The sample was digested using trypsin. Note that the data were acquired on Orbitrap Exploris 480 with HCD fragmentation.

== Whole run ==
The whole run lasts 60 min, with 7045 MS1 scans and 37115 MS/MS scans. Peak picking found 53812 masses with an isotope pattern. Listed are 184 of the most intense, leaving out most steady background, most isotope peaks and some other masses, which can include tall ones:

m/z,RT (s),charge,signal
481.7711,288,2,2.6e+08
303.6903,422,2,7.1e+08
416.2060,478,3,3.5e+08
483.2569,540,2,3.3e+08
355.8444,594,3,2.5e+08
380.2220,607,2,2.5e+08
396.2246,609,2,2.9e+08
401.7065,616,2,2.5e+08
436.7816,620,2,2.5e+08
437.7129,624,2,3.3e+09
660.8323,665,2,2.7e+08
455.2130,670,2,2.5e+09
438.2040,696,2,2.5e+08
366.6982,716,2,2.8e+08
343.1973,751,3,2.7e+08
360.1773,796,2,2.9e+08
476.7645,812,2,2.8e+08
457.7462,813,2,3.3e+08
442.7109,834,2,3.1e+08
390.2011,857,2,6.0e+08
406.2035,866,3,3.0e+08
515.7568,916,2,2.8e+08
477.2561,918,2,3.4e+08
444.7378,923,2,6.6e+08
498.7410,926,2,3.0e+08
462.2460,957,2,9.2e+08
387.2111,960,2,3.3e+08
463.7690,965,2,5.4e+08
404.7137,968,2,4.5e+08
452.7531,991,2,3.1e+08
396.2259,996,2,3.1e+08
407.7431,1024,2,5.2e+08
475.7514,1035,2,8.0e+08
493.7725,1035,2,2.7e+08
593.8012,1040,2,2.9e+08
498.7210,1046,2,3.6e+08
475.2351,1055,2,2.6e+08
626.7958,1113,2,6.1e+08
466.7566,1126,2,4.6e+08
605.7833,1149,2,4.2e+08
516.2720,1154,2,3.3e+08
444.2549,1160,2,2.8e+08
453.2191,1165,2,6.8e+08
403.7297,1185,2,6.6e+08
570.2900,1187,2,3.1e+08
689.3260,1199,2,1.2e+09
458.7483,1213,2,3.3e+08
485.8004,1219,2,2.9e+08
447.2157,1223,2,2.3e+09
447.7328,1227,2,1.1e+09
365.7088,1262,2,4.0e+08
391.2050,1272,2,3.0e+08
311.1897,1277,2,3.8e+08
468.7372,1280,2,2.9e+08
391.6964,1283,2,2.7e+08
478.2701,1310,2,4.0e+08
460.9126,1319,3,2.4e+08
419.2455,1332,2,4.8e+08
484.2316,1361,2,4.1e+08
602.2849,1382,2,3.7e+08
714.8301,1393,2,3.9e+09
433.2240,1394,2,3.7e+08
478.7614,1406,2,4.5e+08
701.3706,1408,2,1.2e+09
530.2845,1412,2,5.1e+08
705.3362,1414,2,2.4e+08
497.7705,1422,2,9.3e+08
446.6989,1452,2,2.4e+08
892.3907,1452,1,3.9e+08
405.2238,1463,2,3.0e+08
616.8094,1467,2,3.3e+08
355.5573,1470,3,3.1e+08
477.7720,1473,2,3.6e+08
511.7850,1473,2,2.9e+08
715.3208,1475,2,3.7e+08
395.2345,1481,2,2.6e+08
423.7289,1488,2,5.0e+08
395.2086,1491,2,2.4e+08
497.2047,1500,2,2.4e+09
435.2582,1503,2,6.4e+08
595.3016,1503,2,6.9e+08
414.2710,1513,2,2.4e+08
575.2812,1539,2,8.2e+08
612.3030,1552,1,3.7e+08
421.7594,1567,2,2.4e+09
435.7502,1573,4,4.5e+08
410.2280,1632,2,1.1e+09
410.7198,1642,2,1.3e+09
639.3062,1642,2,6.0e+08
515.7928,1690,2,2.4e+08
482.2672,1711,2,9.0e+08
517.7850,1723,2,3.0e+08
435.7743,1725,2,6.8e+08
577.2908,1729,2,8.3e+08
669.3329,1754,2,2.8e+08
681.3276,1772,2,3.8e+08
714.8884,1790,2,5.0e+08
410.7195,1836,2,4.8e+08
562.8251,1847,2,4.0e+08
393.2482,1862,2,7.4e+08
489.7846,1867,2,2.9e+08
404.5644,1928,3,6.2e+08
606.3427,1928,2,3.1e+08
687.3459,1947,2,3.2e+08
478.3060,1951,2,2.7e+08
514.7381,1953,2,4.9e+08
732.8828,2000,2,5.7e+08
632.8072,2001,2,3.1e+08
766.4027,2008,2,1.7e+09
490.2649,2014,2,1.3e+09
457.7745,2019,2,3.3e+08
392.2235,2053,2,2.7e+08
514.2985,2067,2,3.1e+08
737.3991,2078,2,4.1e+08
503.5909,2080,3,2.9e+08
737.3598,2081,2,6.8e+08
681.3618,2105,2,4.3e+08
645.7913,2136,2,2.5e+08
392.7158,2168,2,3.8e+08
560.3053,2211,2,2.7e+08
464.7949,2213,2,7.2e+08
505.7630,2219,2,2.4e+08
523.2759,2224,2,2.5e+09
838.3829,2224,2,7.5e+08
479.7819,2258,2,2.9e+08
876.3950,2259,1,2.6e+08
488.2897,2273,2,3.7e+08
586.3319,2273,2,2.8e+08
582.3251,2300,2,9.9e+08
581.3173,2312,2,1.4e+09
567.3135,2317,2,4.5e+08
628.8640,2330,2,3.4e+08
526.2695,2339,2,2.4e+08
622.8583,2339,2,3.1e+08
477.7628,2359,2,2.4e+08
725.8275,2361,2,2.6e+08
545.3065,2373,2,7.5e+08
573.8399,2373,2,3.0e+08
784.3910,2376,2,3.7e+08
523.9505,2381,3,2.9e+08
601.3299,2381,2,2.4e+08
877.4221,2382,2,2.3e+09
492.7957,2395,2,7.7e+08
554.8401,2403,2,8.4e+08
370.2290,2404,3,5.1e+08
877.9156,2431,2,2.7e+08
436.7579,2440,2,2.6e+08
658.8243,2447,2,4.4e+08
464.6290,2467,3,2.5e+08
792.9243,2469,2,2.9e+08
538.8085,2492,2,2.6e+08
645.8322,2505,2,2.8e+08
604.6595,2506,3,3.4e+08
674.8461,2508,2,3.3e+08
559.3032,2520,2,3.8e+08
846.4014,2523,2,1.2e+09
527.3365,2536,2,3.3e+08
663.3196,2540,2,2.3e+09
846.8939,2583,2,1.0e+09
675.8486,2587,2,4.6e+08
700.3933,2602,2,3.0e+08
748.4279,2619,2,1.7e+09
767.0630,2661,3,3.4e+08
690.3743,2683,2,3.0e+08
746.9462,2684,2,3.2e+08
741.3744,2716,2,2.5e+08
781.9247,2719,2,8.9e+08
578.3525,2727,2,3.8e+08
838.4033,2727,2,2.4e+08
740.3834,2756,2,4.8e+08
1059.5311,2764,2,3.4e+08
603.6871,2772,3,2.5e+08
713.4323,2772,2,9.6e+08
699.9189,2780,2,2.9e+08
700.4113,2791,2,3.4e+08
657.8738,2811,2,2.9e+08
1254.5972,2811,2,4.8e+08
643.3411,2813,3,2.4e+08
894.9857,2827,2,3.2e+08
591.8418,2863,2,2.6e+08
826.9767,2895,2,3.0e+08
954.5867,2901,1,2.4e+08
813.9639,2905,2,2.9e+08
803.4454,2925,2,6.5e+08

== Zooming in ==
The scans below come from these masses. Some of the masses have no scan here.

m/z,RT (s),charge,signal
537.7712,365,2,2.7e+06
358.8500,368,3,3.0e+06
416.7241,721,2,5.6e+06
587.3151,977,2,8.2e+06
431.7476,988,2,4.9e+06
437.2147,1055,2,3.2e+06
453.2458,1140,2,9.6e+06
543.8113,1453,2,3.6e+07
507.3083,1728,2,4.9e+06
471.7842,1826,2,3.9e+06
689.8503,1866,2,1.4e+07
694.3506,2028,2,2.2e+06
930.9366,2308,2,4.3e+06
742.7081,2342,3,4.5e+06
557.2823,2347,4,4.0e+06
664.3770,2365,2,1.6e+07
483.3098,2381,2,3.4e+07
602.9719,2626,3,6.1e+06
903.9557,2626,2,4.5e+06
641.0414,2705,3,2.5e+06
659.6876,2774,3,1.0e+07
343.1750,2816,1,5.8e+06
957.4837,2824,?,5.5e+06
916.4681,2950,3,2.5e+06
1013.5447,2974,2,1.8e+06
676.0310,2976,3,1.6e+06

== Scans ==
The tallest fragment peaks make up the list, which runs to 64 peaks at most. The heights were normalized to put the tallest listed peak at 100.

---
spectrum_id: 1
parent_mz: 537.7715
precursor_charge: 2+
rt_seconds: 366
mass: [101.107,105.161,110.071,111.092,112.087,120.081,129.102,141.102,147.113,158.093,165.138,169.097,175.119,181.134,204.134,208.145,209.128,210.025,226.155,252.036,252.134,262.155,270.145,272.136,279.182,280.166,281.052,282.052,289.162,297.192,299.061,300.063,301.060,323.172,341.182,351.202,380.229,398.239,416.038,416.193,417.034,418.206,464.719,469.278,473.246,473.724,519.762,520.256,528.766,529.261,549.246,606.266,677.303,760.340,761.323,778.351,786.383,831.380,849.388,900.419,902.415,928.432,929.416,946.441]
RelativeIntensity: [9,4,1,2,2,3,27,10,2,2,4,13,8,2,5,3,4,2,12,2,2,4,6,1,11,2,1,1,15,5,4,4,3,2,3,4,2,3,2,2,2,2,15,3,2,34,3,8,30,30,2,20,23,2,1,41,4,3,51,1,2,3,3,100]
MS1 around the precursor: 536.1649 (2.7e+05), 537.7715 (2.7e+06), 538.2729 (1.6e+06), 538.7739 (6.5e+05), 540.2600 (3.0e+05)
Assignment: KPATAGMENR
Assignment confidence: very high
Explained peaks:
101.11	a1
112.09	imm(R-NH3)
141.10	int PA-CO
158.09	y1-NH3
169.10	int PA
175.12	y1
208.15	b2-H2O
209.13	b2-NH3
226.16	b2
252.13	int PAT-H2O
270.15	int PAT
272.14	y2-NH3
279.18	b3-H2O
280.17	b3-NH3
289.16	y2
297.19	b3
341.18	int PATA
380.23	b4-H2O
398.24	b4
416.19	y8-H2O^2
418.21	y3
464.72	y9-H2O^2
469.28	b5
473.72	y9^2
528.77	p-H2O^2
529.26	p-NH3^2
549.25	y4
606.27	y5
677.30	y6
760.34	y7-H2O
761.32	y7-NH3
778.35	y7
786.38	b8
831.38	y8-H2O
849.39	y8
900.42	b9
928.43	y9-H2O
929.42	y9-NH3
946.44	y9

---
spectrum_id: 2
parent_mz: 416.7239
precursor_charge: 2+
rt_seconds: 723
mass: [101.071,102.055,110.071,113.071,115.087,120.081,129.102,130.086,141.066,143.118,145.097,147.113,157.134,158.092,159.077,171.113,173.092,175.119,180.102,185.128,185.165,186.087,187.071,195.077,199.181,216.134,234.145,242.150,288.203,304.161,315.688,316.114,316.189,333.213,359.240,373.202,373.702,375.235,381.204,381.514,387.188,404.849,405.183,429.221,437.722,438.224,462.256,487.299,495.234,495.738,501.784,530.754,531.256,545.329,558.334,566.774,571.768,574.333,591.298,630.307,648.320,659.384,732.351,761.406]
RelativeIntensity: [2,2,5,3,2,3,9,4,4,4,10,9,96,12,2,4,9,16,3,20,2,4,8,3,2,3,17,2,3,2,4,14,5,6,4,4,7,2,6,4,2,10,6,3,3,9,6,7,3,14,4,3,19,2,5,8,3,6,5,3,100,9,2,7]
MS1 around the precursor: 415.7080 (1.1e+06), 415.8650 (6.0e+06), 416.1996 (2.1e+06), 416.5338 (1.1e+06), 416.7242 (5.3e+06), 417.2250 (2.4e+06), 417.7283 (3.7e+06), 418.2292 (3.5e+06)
Assignment: ALGEEVSK
Assignment confidence: very high
Explained peaks:
102.06	imm(E)
129.10	y1-H2O
130.09	y1-NH3
143.12	int LG-CO
147.11	y1
157.13	a2
159.08	int GE-CO
171.11	int LG
185.13	b2
187.07	int GE
216.13	y2-H2O
234.15	y2
242.15	b3
316.11	int GEE
316.19	y3-NH3
333.21	y3
381.20	y7^2
462.26	y4
591.30	y5
630.31	y6-H2O
648.32	y6
761.41	y7

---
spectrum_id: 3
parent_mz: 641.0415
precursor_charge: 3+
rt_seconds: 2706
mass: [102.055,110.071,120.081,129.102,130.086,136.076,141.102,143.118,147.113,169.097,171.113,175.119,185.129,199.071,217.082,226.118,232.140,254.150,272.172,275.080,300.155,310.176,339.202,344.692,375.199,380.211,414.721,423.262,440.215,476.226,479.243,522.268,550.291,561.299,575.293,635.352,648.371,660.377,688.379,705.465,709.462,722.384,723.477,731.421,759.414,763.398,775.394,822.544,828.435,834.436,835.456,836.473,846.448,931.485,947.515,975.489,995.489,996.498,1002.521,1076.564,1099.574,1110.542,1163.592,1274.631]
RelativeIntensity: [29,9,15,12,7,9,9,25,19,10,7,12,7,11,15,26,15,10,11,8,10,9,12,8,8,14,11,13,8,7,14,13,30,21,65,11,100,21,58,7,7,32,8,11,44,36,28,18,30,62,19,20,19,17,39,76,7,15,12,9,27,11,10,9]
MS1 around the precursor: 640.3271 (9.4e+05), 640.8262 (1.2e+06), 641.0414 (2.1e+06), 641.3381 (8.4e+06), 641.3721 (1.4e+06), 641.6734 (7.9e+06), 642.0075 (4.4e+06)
Assignment: IGKLPITVPAGVDVTIDGR
Assignment confidence: very high
Explained peaks:
141.10	b3-H2O^2
143.12	a2
171.11	b2
175.12	y1
226.12	int PAG
232.14	y2
440.22	int PAGVD
550.29	y11^2
561.30	y5
705.47	b7-H2O
723.48	b7
775.39	y7
822.54	b8
931.49	y9
1002.52	y10
1099.57	y11
Looks chimeric with: RFDGVLASELADPQLYK/3 at m/z 641.34, with y1 147.11, y2 310.18, y3 423.26, b4 476.23, b5 575.29, y5 648.37, b6 688.38, b7 759.41, y6 763.40, y7 834.44, b8 846.45, y8 947.52, b9 975.49, y9 1076.56, y10 1163.59, b12 1274.63

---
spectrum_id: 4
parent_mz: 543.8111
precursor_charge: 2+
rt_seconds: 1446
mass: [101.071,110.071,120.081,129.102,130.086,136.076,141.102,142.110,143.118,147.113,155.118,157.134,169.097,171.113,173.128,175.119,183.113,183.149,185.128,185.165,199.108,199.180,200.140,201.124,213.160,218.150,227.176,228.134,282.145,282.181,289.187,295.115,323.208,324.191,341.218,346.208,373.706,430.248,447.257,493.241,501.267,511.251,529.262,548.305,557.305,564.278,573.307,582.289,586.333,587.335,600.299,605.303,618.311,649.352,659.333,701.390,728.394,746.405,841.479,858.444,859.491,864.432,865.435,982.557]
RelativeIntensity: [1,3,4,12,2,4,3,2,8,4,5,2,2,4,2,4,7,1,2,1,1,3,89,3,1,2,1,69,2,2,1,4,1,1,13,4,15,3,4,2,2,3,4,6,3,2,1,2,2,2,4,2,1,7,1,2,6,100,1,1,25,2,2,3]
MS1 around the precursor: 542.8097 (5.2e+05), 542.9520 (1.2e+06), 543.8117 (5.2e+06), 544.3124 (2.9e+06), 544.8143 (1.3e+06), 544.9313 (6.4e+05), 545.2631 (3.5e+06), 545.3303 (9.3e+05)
Assignment: NIIPTTTGAAK
Assignment confidence: very high
Explained peaks:
129.10	y1-H2O
130.09	y1-NH3
147.11	y1
171.11	int PT-CO
199.11	int PT
199.18	int II-CO
200.14	a2
201.12	y2-NH3
218.15	y2
227.18	int II
228.13	b2
289.19	y3
323.21	b3-H2O
324.19	b3-NH3
341.22	b3
346.21	y4
373.71	y8^2
430.25	y9^2
447.26	y5
529.26	int PTTTGA
548.31	y6
649.35	y7
728.39	y8-H2O
746.41	y8
841.48	y9-H2O
859.49	y9

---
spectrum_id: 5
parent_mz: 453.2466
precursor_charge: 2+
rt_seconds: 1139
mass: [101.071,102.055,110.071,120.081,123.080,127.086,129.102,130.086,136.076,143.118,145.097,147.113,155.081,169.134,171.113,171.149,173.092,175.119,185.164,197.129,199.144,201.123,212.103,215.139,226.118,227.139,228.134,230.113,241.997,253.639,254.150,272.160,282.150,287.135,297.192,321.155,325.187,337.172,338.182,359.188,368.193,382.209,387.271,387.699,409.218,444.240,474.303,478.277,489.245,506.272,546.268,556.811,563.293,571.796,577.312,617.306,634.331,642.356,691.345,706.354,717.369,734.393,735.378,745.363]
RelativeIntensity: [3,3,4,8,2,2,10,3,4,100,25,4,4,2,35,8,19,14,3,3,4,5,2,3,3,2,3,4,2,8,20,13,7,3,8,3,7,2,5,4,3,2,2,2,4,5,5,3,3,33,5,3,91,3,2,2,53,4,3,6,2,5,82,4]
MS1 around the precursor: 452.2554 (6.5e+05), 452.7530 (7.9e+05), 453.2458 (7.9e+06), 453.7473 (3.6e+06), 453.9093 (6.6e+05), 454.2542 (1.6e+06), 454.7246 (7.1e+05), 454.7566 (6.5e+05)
Assignment: TLGAQM[Oxidation]LR
Assignment confidence: moderate
Explained peaks:
101.07	imm(Q)
175.12	y1
197.13	b2-H2O
215.14	b2
254.15	b3-H2O
272.16	b3
282.15	y4^2
325.19	b4-H2O
444.24	p-H2O^2
546.27	y4-NH3
563.29	y4
617.31	y5-NH3
634.33	y5
691.35	y6

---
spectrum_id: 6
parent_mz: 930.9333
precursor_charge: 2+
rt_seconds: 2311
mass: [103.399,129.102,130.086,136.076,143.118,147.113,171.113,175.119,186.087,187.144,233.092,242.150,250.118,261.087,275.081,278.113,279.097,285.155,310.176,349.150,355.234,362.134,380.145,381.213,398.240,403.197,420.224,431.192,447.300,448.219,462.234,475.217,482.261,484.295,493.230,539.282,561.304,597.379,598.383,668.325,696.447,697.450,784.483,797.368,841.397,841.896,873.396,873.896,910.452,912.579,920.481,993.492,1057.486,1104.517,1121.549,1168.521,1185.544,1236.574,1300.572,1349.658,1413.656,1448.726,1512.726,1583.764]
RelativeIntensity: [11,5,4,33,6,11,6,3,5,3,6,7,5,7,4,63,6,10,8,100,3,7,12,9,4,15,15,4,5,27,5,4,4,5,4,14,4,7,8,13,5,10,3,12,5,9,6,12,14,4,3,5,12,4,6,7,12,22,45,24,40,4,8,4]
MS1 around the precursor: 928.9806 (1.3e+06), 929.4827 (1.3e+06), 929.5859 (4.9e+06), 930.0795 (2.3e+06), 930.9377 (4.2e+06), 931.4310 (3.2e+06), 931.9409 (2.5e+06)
Assignment: YNAVIDQM[Oxidation]LEEGTAYK
Assignment confidence: very high
Explained peaks:
129.10	y1-H2O
130.09	y1-NH3
136.08	imm(Y)
143.12	int AV-CO
147.11	y1
171.11	int AV
186.09	int NA
250.12	a2
261.09	b2-NH3
278.11	b2
285.16	int NAV
310.18	y2
349.15	b3
381.21	y3
398.24	int NAVI
420.22	a4
431.19	b4-NH3
448.22	b4
482.26	y4
539.28	y5
561.30	b5
668.33	y6
797.37	y7
910.45	y8
993.49	y9-CH4SO
1057.49	y9
1121.55	y10-CH4SO
1168.52	y10-NH3
1185.54	y10
1236.57	y11-CH4SO
1300.57	y11
1349.66	y12-CH4SO
1413.66	y12
1448.73	y13-CH4SO
1512.73	y13
1583.76	y14

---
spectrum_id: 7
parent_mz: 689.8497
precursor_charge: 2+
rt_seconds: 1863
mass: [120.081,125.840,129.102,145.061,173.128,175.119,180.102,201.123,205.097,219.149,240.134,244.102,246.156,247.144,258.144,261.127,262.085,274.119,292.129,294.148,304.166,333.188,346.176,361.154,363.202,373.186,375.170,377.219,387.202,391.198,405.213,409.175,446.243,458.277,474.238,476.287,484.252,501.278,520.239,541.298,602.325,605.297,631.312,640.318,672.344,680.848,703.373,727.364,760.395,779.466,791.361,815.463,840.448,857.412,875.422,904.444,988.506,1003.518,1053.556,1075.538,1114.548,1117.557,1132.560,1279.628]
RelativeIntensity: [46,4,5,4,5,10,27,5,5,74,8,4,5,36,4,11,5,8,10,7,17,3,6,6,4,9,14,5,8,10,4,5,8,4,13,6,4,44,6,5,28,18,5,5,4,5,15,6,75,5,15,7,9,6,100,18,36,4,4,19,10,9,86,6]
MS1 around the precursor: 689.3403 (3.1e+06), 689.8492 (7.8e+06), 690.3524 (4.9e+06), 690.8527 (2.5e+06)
Assignment: VFGSLDGTTPASAR
Assignment confidence: very high
Explained peaks:
120.08	imm(F)
145.06	int GS
173.13	int SL-CO
175.12	y1
201.12	int SL
205.10	int FG
219.15	a2
240.13	int GSL-H2O
246.16	y2
247.14	b2
258.14	int GSL
274.12	int FGS-H2O
292.13	int FGS
304.17	b3
333.19	y3
363.20	a4
373.19	b4-H2O
387.20	y4-NH3
391.20	b4
405.21	int FGSL
484.25	y5-NH3
501.28	y5
602.33	y6
631.31	y13-H2O^2
640.32	y13^2
680.85	p-H2O^2
703.37	y7
760.40	y8
857.41	y9-H2O
875.42	y9
988.51	y10
1075.54	y11
1114.55	y12-H2O
1132.56	y12
1279.63	y13
Looks chimeric with: IM[Oxidation]NVLGEPVDM[Oxidation]K/2 at m/z 689.34, with b2 261.13, y2 294.15, b3 375.17, y3 409.18, b4 474.24, y5 605.30, y7 791.36, y8 904.44, y9 1003.52, y10 1117.56

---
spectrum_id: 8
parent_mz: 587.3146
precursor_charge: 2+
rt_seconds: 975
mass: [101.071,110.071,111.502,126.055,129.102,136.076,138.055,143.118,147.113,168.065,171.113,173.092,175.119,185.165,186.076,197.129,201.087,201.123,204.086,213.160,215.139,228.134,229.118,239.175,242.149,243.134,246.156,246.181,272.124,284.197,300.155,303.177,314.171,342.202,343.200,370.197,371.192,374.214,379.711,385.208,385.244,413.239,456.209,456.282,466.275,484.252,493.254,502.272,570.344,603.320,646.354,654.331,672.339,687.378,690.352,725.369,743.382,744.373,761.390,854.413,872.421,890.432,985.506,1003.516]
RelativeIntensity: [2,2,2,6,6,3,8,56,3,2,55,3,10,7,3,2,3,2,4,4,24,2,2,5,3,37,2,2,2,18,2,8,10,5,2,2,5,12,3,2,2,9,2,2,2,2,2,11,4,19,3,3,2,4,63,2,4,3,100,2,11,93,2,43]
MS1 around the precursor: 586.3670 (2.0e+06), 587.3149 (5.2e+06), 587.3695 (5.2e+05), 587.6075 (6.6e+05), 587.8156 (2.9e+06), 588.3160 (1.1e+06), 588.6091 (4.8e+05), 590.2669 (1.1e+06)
Assignment: AVIEASTQAGAR
Assignment confidence: very high
Explained peaks:
101.07	imm(Q)
143.12	a2
171.11	b2
173.09	int EA-CO
175.12	y1
185.17	int VI-CO
201.09	int EA
213.16	int VI
215.14	int IE-CO
243.13	int IE
246.16	y2
284.20	b3
303.18	y3
314.17	int IEA
342.20	int VIE
374.21	y4
385.24	a4
413.24	b4
493.25	y10-H2O^2
502.27	y5
603.32	y6
672.34	y7-H2O
690.35	y7
743.38	y8-H2O
761.39	y8
872.42	y9-H2O
890.43	y9
985.51	y10-H2O
1003.52	y10

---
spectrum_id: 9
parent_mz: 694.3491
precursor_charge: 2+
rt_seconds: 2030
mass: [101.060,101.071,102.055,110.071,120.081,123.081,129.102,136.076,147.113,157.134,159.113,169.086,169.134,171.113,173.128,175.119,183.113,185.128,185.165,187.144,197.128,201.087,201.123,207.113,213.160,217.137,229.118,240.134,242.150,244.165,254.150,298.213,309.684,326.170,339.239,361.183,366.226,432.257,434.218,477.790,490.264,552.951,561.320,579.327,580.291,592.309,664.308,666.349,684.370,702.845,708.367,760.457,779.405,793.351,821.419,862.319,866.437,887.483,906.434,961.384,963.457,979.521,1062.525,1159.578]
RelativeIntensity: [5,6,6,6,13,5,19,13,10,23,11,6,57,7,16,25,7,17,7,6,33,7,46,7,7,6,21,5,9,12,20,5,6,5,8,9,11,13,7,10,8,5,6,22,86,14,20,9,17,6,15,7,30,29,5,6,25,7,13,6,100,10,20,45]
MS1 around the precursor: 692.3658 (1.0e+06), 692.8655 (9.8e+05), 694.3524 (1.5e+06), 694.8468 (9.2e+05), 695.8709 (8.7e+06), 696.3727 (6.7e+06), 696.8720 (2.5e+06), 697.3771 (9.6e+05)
Assignment: VEPVGLETEMQR
Assignment confidence: very high
Explained peaks:
101.07	imm(Q)
102.06	imm(E)
169.13	int PV-CO
171.11	int GL
175.12	y1
197.13	int PV
201.12	a2
229.12	b2
254.15	int PVG
326.17	b3
434.22	y3
580.29	y10^2
664.31	y5
793.35	y6
906.43	y7
963.46	y8
1062.53	y9
1159.58	y10

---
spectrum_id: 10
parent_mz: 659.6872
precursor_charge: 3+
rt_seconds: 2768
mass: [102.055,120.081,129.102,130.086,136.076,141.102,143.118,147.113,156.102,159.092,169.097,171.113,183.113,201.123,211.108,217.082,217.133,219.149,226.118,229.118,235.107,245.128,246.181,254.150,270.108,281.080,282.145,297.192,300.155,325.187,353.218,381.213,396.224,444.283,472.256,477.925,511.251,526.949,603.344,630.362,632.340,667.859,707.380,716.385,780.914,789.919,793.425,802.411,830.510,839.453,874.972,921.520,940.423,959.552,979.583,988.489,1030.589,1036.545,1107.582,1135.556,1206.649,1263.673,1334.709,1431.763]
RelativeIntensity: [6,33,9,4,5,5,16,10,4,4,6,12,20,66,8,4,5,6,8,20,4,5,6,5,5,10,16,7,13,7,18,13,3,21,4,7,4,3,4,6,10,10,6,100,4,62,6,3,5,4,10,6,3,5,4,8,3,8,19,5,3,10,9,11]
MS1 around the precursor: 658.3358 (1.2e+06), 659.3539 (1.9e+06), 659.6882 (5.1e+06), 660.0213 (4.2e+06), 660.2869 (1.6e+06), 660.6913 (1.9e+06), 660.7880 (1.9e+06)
Assignment: EVAVFPAGVADKYWPTVK
Assignment confidence: very high
Explained peaks:
102.06	a1
120.08	imm(F)
129.10	y1-H2O
130.09	y1-NH3
136.08	imm(Y)
141.10	int PA-CO
143.12	int VA-CO
147.11	y1
159.09	imm(W)
169.10	int PA
171.11	int VA
201.12	a2
211.11	b2-H2O
217.13	int FP-CO
226.12	int PAG
229.12	b2
245.13	int FP
246.18	y2
282.15	b3-H2O
300.16	b3
325.19	int PAGV
381.21	b4-H2O
396.22	int PAGVA
444.28	y4
511.25	int PAGVAD
630.36	y5
632.34	y11^2
667.86	y12^2
707.38	y13-H2O^2
716.39	y13^2
780.91	y14-H2O^2
789.92	y14^2
793.43	y6
839.45	y15^2
874.97	y16^2
921.52	y7
1036.55	y8
1107.58	y9
1206.65	y10
1263.67	y11
1334.71	y12
1431.76	y13

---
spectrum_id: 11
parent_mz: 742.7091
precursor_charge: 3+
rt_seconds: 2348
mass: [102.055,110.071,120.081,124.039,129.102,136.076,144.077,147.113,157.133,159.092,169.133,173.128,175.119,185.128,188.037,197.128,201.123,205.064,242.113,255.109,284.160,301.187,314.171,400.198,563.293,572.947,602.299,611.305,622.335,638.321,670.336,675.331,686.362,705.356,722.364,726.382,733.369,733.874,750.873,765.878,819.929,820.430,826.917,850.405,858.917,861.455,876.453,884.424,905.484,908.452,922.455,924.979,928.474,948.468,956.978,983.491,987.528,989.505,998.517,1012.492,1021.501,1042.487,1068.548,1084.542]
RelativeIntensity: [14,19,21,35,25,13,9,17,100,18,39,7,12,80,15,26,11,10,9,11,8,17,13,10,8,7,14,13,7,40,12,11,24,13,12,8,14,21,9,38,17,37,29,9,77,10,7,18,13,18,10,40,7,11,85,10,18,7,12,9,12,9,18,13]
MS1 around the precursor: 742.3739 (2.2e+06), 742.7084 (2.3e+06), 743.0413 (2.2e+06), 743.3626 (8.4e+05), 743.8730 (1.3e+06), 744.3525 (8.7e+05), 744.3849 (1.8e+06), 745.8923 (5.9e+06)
Assignment: ALEPVWSNM[Oxidation]ALHRPAEFNK
Assignment confidence: very high
Explained peaks:
102.06	imm(E)
110.07	imm(H)
120.08	imm(F)
129.10	y1-H2O
147.11	y1
157.13	a2
159.09	imm(W)
169.13	int PV-CO
185.13	b2
197.13	int PV
314.17	b3
638.32	y16^3
705.36	y6
722.36	y12^2
733.87	y13-CH4SO^2
765.88	y13^2
826.92	y14-CH4SO^2
850.41	y14-NH3^2
858.92	y14^2
861.46	y7
876.45	y15-CH4SO^2
908.45	y15^2
924.98	y16-CH4SO^2
948.47	y16-NH3^2
956.98	y16^2
983.49	b17^2
989.51	y17-CH4SO^2
998.52	y8
1012.49	y17-H2O^2
1021.50	y17^2

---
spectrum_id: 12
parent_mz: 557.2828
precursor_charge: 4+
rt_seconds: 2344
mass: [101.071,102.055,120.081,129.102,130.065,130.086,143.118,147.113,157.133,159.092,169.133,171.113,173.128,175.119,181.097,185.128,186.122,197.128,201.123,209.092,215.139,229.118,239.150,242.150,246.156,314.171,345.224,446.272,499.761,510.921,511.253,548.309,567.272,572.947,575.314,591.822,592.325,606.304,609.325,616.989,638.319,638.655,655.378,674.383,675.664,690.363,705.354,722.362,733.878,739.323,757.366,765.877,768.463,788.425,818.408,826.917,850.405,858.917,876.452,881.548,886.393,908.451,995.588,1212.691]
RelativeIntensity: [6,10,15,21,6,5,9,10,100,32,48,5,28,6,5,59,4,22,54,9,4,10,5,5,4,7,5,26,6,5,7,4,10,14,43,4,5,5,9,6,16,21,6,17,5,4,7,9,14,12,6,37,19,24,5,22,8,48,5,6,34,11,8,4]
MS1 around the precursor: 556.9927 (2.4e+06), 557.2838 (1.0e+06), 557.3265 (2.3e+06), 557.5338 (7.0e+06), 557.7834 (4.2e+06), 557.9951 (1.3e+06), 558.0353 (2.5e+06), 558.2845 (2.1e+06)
Same neutral mass as scan 11, in a different charge state and at about the same time. Shared peaks include that scan's b3, y1, y6, y12^2, y13^2, y14^2, y15^2 and y16^3.
Assignment: ALEPVWSNM[Oxidation]ALHRPAEFNK
Assignment confidence: very high
Explained peaks:
102.06	imm(E)
120.08	imm(F)
129.10	y1-H2O
130.09	y1-NH3
147.11	y1
157.13	a2
159.09	imm(W)
169.13	int PV-CO
185.13	b2
197.13	int PV
314.17	b3
499.76	y8^2
510.92	y13^3
511.25	y17^4
572.95	y14^3
591.82	y10^2
592.33	y10^2 M+1
638.32	y16^3
638.66	y16^3 M+1
690.36	y12-CH4SO^2
705.35	y6
722.36	y12^2
733.88	y13-CH4SO^2
757.37	y13-NH3^2
765.88	y13^2
826.92	y14-CH4SO^2
850.41	y14-NH3^2
858.92	y14^2
876.45	y15-CH4SO^2
908.45	y15^2
Looks chimeric with: SLQKPTILNVETVAR/3 at m/z 556.99, with y1 175.12, b2 201.12, y2 246.16, y3 345.22, y4 446.27, y5 575.31, b6 655.38, y6 674.38, b7 768.46, y7 788.43, b8 881.55, b9 995.59, y11 1212.69

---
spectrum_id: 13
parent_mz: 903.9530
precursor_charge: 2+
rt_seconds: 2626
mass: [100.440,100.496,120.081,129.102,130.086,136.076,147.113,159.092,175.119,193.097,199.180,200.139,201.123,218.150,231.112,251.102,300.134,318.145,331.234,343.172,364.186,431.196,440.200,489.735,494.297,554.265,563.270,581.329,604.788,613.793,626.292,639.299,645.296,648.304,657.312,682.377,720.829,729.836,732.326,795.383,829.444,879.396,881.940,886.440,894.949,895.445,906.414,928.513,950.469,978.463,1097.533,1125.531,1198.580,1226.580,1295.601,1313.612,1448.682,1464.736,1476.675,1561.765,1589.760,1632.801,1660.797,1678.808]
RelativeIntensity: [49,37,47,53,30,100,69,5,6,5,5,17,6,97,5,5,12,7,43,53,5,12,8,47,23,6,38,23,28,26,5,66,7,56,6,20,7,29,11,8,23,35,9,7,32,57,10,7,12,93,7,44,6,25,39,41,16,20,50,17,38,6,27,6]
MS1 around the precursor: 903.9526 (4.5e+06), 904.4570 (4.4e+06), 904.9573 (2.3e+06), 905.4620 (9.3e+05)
Assignment: RADGSGTSFVFTSYLAK
Assignment confidence: very high
Explained peaks:
120.08	imm(F)
129.10	y1-H2O
130.09	y1-NH3
136.08	imm(Y)
147.11	y1
200.14	y2-H2O
201.12	y2-NH3
218.15	y2
251.10	int SY
331.23	y3
343.17	b3
364.19	int SYL
431.20	b9-H2O^2
440.20	b9^2
489.74	b10^2
494.30	y4
554.27	b11-H2O^2
563.27	b11^2
581.33	y5
604.79	b12-H2O^2
613.79	b12^2
645.30	b7
648.30	b13-H2O^2
657.31	b13^2
682.38	y6
729.84	b14-H2O^2
732.33	b8
795.38	b15^2
829.44	y7
879.40	b9
894.95	p-H2O^2
895.45	p-NH3^2
928.51	y8
950.47	a10
978.46	b10
1097.53	a11
1125.53	b11
1198.58	a12
1226.58	b12
1295.60	b13-H2O
1313.61	b13
1448.68	a14
1464.74	y14
1476.68	b14
1561.77	y15-H2O
1589.76	b15
1632.80	y16-H2O
1660.80	b16

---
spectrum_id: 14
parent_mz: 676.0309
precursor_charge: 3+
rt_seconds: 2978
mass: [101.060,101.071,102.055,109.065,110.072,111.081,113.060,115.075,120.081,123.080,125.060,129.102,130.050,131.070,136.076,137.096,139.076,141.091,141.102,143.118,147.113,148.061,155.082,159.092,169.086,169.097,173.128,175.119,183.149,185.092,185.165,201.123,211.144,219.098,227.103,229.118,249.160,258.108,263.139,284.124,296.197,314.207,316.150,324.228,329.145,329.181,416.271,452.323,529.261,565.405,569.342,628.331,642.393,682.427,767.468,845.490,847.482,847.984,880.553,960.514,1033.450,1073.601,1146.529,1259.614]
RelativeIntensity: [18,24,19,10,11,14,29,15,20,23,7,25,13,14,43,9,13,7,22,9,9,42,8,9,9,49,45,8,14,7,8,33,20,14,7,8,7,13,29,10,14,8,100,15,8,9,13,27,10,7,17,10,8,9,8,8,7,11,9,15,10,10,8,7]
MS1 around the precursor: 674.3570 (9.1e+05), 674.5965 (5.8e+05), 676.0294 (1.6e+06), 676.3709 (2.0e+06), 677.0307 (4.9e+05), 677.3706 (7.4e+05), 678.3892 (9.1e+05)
Assignment: SLQEAVM[Oxidation]EEIIKPILPAE
Assignment confidence: very high
Explained peaks:
101.07	imm(Q)
102.06	imm(E)
130.05	y1-H2O
148.06	y1
173.13	a2
201.12	b2
219.10	y2
316.15	y3
324.23	int PIL
329.15	int QEA
329.18	b3
452.32	int IIKP
529.26	b5
628.33	b6
767.47	y7
880.55	y8
1033.45	b9
1146.53	b10
1259.61	b11

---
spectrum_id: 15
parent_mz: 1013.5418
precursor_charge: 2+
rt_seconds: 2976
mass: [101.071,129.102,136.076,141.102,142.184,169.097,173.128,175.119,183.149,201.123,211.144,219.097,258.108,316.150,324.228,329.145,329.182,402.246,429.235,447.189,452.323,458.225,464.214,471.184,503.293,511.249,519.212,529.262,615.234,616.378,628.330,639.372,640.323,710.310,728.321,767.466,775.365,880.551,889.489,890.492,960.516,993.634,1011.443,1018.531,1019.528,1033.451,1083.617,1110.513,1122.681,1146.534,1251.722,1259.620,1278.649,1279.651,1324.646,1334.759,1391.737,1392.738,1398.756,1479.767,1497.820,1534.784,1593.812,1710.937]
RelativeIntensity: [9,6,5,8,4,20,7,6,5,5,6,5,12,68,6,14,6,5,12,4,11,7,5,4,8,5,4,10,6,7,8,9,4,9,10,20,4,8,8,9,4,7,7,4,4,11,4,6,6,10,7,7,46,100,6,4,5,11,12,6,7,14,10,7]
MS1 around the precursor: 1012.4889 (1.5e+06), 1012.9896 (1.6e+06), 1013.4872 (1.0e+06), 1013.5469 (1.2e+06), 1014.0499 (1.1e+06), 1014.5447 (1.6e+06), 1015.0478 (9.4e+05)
Same neutral mass as scan 14, at another charge and at about the same time. Shared peaks include that scan's b6, b9, b10, b11, y2, y3, y7 and y8.
Assignment: SLQEAVM[Oxidation]EEIIKPILPAE
Assignment confidence: very high
Explained peaks:
101.07	imm(Q)
173.13	a2
201.12	b2
219.10	y2
316.15	y3
324.23	int PIL
329.15	int QEA
329.18	b3
429.24	y4
447.19	int EAVM[Oxidation]
452.32	int IIKP
458.23	b4
511.25	b5-H2O
519.21	int M[Oxidation]EEI
529.26	b5
628.33	b6
639.37	y6
767.47	y7
775.37	b7
880.55	y8
993.63	y9
1033.45	b9
1122.68	y10
1146.53	b10
1251.72	y11
1259.62	b11
1334.76	y12-CH4SO
1398.76	y12
1497.82	y13
1710.94	b15

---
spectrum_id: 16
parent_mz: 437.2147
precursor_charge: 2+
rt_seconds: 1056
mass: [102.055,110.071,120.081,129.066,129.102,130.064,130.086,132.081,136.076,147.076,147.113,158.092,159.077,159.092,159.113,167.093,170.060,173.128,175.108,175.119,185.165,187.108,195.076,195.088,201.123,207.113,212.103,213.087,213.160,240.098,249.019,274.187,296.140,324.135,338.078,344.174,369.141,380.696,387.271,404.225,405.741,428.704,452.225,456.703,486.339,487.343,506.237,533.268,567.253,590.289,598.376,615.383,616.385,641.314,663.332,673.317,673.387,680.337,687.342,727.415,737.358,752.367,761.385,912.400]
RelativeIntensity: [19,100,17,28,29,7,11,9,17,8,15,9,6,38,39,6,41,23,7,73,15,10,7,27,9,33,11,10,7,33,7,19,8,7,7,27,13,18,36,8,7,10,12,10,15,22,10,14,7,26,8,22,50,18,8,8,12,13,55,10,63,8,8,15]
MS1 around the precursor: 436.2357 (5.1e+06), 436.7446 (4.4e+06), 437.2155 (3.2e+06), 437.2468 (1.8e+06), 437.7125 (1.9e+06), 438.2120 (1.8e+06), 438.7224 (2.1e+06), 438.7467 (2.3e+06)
Assignment: WPGETQR
Assignment confidence: high
Explained peaks:
102.06	imm(E)
158.09	y1-NH3
159.09	imm(W)
175.12	y1
344.17	y6^2
404.23	y3
428.70	p-NH3^2
533.27	y4
590.29	y5
687.34	y6

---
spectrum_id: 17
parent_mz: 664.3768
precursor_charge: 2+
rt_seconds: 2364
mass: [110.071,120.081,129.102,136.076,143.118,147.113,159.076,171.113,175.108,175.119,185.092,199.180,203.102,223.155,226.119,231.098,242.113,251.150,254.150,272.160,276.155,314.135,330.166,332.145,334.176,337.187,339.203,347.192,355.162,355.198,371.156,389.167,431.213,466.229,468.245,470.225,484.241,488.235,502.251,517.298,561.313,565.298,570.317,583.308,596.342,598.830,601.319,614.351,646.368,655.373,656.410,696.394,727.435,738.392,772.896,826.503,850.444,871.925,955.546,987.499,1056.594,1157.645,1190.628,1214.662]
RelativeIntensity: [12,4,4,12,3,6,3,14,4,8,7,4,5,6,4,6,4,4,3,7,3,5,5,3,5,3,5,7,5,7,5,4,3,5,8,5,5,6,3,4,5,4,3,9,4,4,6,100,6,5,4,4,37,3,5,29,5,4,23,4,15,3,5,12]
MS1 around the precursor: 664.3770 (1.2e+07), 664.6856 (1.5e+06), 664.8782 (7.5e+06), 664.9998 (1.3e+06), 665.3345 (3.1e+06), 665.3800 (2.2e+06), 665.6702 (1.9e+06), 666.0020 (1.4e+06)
Assignment: IGTTEVIPGLAEK
Assignment confidence: very high
Explained peaks:
129.10	y1-H2O
143.12	a2
147.11	y1
159.08	int GT
171.11	b2
175.11	int TT-CO
185.09	int TT-H2O
203.10	int TT
231.10	int TE
254.15	b3-H2O
272.16	b3
276.16	y2
314.14	int TTE-H2O
330.17	y3-NH3
332.15	int TTE
339.20	int PGLA
347.19	y3
355.20	b4-H2O
389.17	int GTTE
431.21	int TTEV
468.25	int PGLAE
484.24	b5-H2O
502.25	b5
517.30	y5
570.32	y11-H2O^2
583.31	b6-H2O
596.34	y6-H2O
598.83	y12-H2O^2
601.32	b6
614.35	y6
655.37	p-H2O^2
696.39	b7-H2O
727.44	y7
826.50	y8
955.55	y9
1056.59	y10
1157.65	y11
1214.66	y12

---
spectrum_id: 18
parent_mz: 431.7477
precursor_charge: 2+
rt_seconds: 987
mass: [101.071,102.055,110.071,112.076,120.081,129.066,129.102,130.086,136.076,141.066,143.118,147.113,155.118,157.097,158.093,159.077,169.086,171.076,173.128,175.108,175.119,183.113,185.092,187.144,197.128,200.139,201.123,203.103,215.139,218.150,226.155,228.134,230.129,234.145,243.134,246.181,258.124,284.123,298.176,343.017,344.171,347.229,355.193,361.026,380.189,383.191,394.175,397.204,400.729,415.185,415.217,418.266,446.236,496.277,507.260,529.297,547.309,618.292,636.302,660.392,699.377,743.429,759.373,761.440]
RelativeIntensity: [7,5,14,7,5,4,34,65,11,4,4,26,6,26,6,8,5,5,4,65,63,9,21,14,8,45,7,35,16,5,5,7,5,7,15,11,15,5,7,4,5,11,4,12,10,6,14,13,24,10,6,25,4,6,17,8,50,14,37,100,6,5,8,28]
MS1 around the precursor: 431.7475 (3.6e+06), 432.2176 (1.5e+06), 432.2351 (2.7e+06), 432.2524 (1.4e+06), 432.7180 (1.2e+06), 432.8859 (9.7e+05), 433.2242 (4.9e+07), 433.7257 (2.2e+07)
Assignment: TTLEATVK
Assignment confidence: very high
Explained peaks:
102.06	imm(E)
129.10	y1-H2O
130.09	y1-NH3
147.11	y1
175.11	a2
185.09	b2-H2O
187.14	int TL-CO
197.13	int TL-H2O
201.12	y4-NH3^2
203.10	b2
215.14	int TL
243.13	int LE
246.18	y2
298.18	b3-H2O
347.23	y3
415.22	int TLEA
418.27	y4
529.30	y5-H2O
547.31	y5
660.39	y6
743.43	y7-H2O
761.44	y7

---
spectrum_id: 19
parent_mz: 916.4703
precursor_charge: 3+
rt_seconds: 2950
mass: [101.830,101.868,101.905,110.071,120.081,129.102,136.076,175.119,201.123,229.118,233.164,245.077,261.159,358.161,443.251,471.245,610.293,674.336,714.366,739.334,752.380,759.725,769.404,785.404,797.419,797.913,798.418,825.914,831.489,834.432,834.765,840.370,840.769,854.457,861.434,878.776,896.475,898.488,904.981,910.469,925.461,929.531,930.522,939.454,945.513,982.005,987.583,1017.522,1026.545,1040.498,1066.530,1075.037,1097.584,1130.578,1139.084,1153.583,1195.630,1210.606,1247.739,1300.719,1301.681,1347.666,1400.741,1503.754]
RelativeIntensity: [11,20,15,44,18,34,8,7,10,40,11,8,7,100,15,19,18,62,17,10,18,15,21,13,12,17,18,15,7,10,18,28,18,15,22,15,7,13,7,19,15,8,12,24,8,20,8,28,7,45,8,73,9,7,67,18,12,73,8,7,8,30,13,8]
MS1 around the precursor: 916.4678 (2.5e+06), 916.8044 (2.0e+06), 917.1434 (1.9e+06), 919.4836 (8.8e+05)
Assignment: LDEIKDALQAFGVHGLTVTEASGYGR
Assignment confidence: very high
Explained peaks:
110.07	imm(H)
120.08	imm(F)
136.08	imm(Y)
175.12	y1
201.12	a2
229.12	b2
245.08	int DE
358.16	b3
443.25	a4
471.25	b4
610.29	y6
674.34	y13^2
714.37	b6
739.33	y7
752.38	y15^2
769.40	b14^2
785.40	b7
797.42	y23^3
797.91	b15^2
798.42	b15^2 M+1
825.91	y16^2
854.46	b16^2
861.43	y17^2
878.78	y25^3
896.48	b17-NH3^2
898.49	b8
904.98	b17^2
910.47	p-H2O^3
925.46	y18^2
939.45	y9
945.51	b18-H2O^2
982.01	y19^2
1017.52	y20^2
1026.55	b9
1040.50	y10
1066.53	y21-NH3^2
1075.04	y21^2
1097.58	b10
1130.58	y22-NH3^2
1139.08	y22^2
1153.58	y11
1195.63	y23^2
1210.61	y12
1301.68	b12
1347.67	y13
1400.74	b13
1503.75	y15

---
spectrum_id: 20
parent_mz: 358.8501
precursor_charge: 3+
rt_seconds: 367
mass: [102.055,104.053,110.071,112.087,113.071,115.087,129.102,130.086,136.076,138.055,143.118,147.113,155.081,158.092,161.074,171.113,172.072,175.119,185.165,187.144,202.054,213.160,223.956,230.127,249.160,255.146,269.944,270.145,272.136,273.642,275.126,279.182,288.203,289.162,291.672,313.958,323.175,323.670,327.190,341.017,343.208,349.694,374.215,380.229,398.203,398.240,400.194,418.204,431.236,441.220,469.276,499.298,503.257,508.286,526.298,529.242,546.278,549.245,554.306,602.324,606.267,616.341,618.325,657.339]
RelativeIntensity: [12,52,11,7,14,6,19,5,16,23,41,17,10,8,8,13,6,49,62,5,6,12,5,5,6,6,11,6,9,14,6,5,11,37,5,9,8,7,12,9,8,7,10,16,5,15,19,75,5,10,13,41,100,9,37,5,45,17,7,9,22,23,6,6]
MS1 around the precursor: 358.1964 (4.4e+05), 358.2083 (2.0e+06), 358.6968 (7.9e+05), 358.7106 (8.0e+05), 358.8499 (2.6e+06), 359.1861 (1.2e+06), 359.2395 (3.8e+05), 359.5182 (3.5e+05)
The same neutral mass as scan 1, at another charge and at about the same time. Shared peaks include that scan's b4, b5, y1, y2, y3, y4 and y5.
Assignment: KPATAGMENR
Assignment confidence: very high
Explained peaks:
102.06	imm(E)
104.05	imm(M)
112.09	imm(R-NH3)
158.09	y1-NH3
175.12	y1
270.15	int PAT
272.14	y2-NH3
275.13	y4^2
279.18	b3-H2O
289.16	y2
380.23	b4-H2O
398.20	int PATAG
398.24	b4
400.19	y3-H2O
418.20	y3
469.28	b5
508.29	b6-H2O
526.30	b6
529.24	int PATAGM
549.25	y4
606.27	y5
657.34	b7

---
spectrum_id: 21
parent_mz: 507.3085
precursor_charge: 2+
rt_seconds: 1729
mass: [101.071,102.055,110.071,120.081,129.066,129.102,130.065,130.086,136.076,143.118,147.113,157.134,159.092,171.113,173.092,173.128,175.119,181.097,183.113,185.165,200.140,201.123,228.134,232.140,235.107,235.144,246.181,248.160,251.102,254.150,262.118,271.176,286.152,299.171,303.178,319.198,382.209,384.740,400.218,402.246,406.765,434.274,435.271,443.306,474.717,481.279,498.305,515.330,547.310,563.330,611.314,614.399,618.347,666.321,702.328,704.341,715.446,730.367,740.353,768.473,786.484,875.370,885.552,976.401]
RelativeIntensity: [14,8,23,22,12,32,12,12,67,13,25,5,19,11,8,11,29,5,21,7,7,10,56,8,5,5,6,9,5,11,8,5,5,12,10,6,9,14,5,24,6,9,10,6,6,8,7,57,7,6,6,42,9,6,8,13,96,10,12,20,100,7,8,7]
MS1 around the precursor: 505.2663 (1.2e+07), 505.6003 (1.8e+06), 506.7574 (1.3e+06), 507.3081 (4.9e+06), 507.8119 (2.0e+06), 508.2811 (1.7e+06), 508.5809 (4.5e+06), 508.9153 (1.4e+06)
Assignment: GAVATVLVQR
Assignment confidence: very high
Explained peaks:
101.07	a2
129.07	b2
143.12	int AV-CO
171.11	int AV
173.09	int AT
173.13	int TV-CO
175.12	y1
183.11	int TV-H2O
200.14	a3
201.12	int TV
228.13	b3
271.18	a4
286.15	y2-NH3
299.17	b4
303.18	y2
382.21	b5-H2O
384.74	y7-H2O^2
400.22	b5
402.25	y3
434.27	y8-H2O^2
481.28	b6-H2O
498.31	p-H2O^2
515.33	y4
614.40	y5
715.45	y6
768.47	y7-H2O
786.48	y7
885.55	y8
Looks chimeric with: IDRPEEYADIATK/3 at m/z 507.59, with y1 147.11, y2 248.16, y3 319.20, y5 547.31, b5 611.31, y6 618.35, b6 740.35

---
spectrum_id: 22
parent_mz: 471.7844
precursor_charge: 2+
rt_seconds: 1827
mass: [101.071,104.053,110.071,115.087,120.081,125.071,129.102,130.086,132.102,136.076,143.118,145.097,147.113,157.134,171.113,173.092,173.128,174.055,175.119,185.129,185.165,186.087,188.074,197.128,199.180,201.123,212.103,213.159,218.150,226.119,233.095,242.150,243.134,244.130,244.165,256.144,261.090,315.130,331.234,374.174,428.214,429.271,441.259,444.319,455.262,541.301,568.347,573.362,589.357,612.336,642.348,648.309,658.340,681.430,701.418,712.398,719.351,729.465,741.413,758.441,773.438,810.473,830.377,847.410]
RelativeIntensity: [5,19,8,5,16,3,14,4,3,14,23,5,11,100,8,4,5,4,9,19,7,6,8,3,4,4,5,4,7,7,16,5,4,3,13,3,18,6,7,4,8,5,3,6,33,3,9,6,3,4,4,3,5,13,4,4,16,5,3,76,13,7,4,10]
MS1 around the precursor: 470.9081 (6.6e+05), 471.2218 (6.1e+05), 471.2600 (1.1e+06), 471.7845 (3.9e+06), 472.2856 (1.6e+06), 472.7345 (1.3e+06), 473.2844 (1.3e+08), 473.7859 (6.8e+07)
Assignment: AIGQELLAK
Assignment confidence: very high
Explained peaks:
101.07	imm(Q)
129.10	y1-H2O
130.09	y1-NH3
147.11	y1
157.13	a2
185.13	b2
201.12	y2-NH3
218.15	y2
242.15	b3
315.13	int GQE
331.23	y3
428.21	int IGQE
444.32	y4
573.36	y5
612.34	b6
701.42	y6
741.41	y7-NH3
758.44	y7

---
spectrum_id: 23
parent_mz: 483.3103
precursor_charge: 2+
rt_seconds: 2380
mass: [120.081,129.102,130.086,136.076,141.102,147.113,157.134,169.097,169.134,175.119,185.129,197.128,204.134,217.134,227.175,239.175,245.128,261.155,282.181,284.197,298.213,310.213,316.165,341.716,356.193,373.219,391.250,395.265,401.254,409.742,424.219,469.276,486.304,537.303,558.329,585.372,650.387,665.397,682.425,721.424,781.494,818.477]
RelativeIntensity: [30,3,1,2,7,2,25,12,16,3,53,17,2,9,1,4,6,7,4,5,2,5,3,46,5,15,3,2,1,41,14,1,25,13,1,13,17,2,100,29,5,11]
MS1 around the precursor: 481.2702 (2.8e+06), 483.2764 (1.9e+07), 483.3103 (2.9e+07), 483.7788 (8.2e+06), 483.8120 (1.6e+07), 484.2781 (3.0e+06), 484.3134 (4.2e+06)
Assignment: ALVPVLPTR
Assignment confidence: very high
Explained peaks:
157.13	a2
169.13	int VP-CO
175.12	y1
185.13	b2
197.13	int VP
284.20	b3
310.21	int LVP
341.72	y6^2
356.19	y3-NH3
373.22	y3
391.25	y7^2
469.28	y4-NH3
486.30	y4
585.37	y5
665.40	y6-NH3
682.43	y6
781.49	y7
Looks chimeric with: FPAIIYGGK/2 at m/z 483.28, with y1 147.11, y2 204.13, b2 245.13, y3 261.16, b3 316.17, y4 424.22, y5 537.30, y6 650.39, y7 721.42, y8 818.48

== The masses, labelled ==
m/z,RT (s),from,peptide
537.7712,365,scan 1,KPATAGMENR
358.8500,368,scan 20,KPATAGMENR
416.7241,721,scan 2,ALGEEVSK
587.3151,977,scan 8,AVIEASTQAGAR
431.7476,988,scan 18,TTLEATVK
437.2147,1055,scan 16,WPGETQR
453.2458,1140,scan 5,TLGAQM[Oxidation]LR (uncertain)
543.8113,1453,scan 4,NIIPTTTGAAK
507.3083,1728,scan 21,GAVATVLVQR
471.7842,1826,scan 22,AIGQELLAK
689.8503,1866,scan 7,VFGSLDGTTPASAR
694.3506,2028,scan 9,VEPVGLETEMQR
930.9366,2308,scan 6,YNAVIDQM[Oxidation]LEEGTAYK
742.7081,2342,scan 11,ALEPVWSNM[Oxidation]ALHRPAEFNK
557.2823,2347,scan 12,ALEPVWSNM[Oxidation]ALHRPAEFNK
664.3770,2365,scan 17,IGTTEVIPGLAEK
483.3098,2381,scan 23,ALVPVLPTR
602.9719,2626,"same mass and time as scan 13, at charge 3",RADGSGTSFVFTSYLAK
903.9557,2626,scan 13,RADGSGTSFVFTSYLAK
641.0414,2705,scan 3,IGKLPITVPAGVDVTIDGR
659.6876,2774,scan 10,EVAVFPAGVADKYWPTVK
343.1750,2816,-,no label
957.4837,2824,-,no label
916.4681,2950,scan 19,LDEIKDALQAFGVHGLTVTEASGYGR
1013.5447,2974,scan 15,SLQEAVM[Oxidation]EEIIKPILPAE
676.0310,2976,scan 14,SLQEAVM[Oxidation]EEIIKPILPAE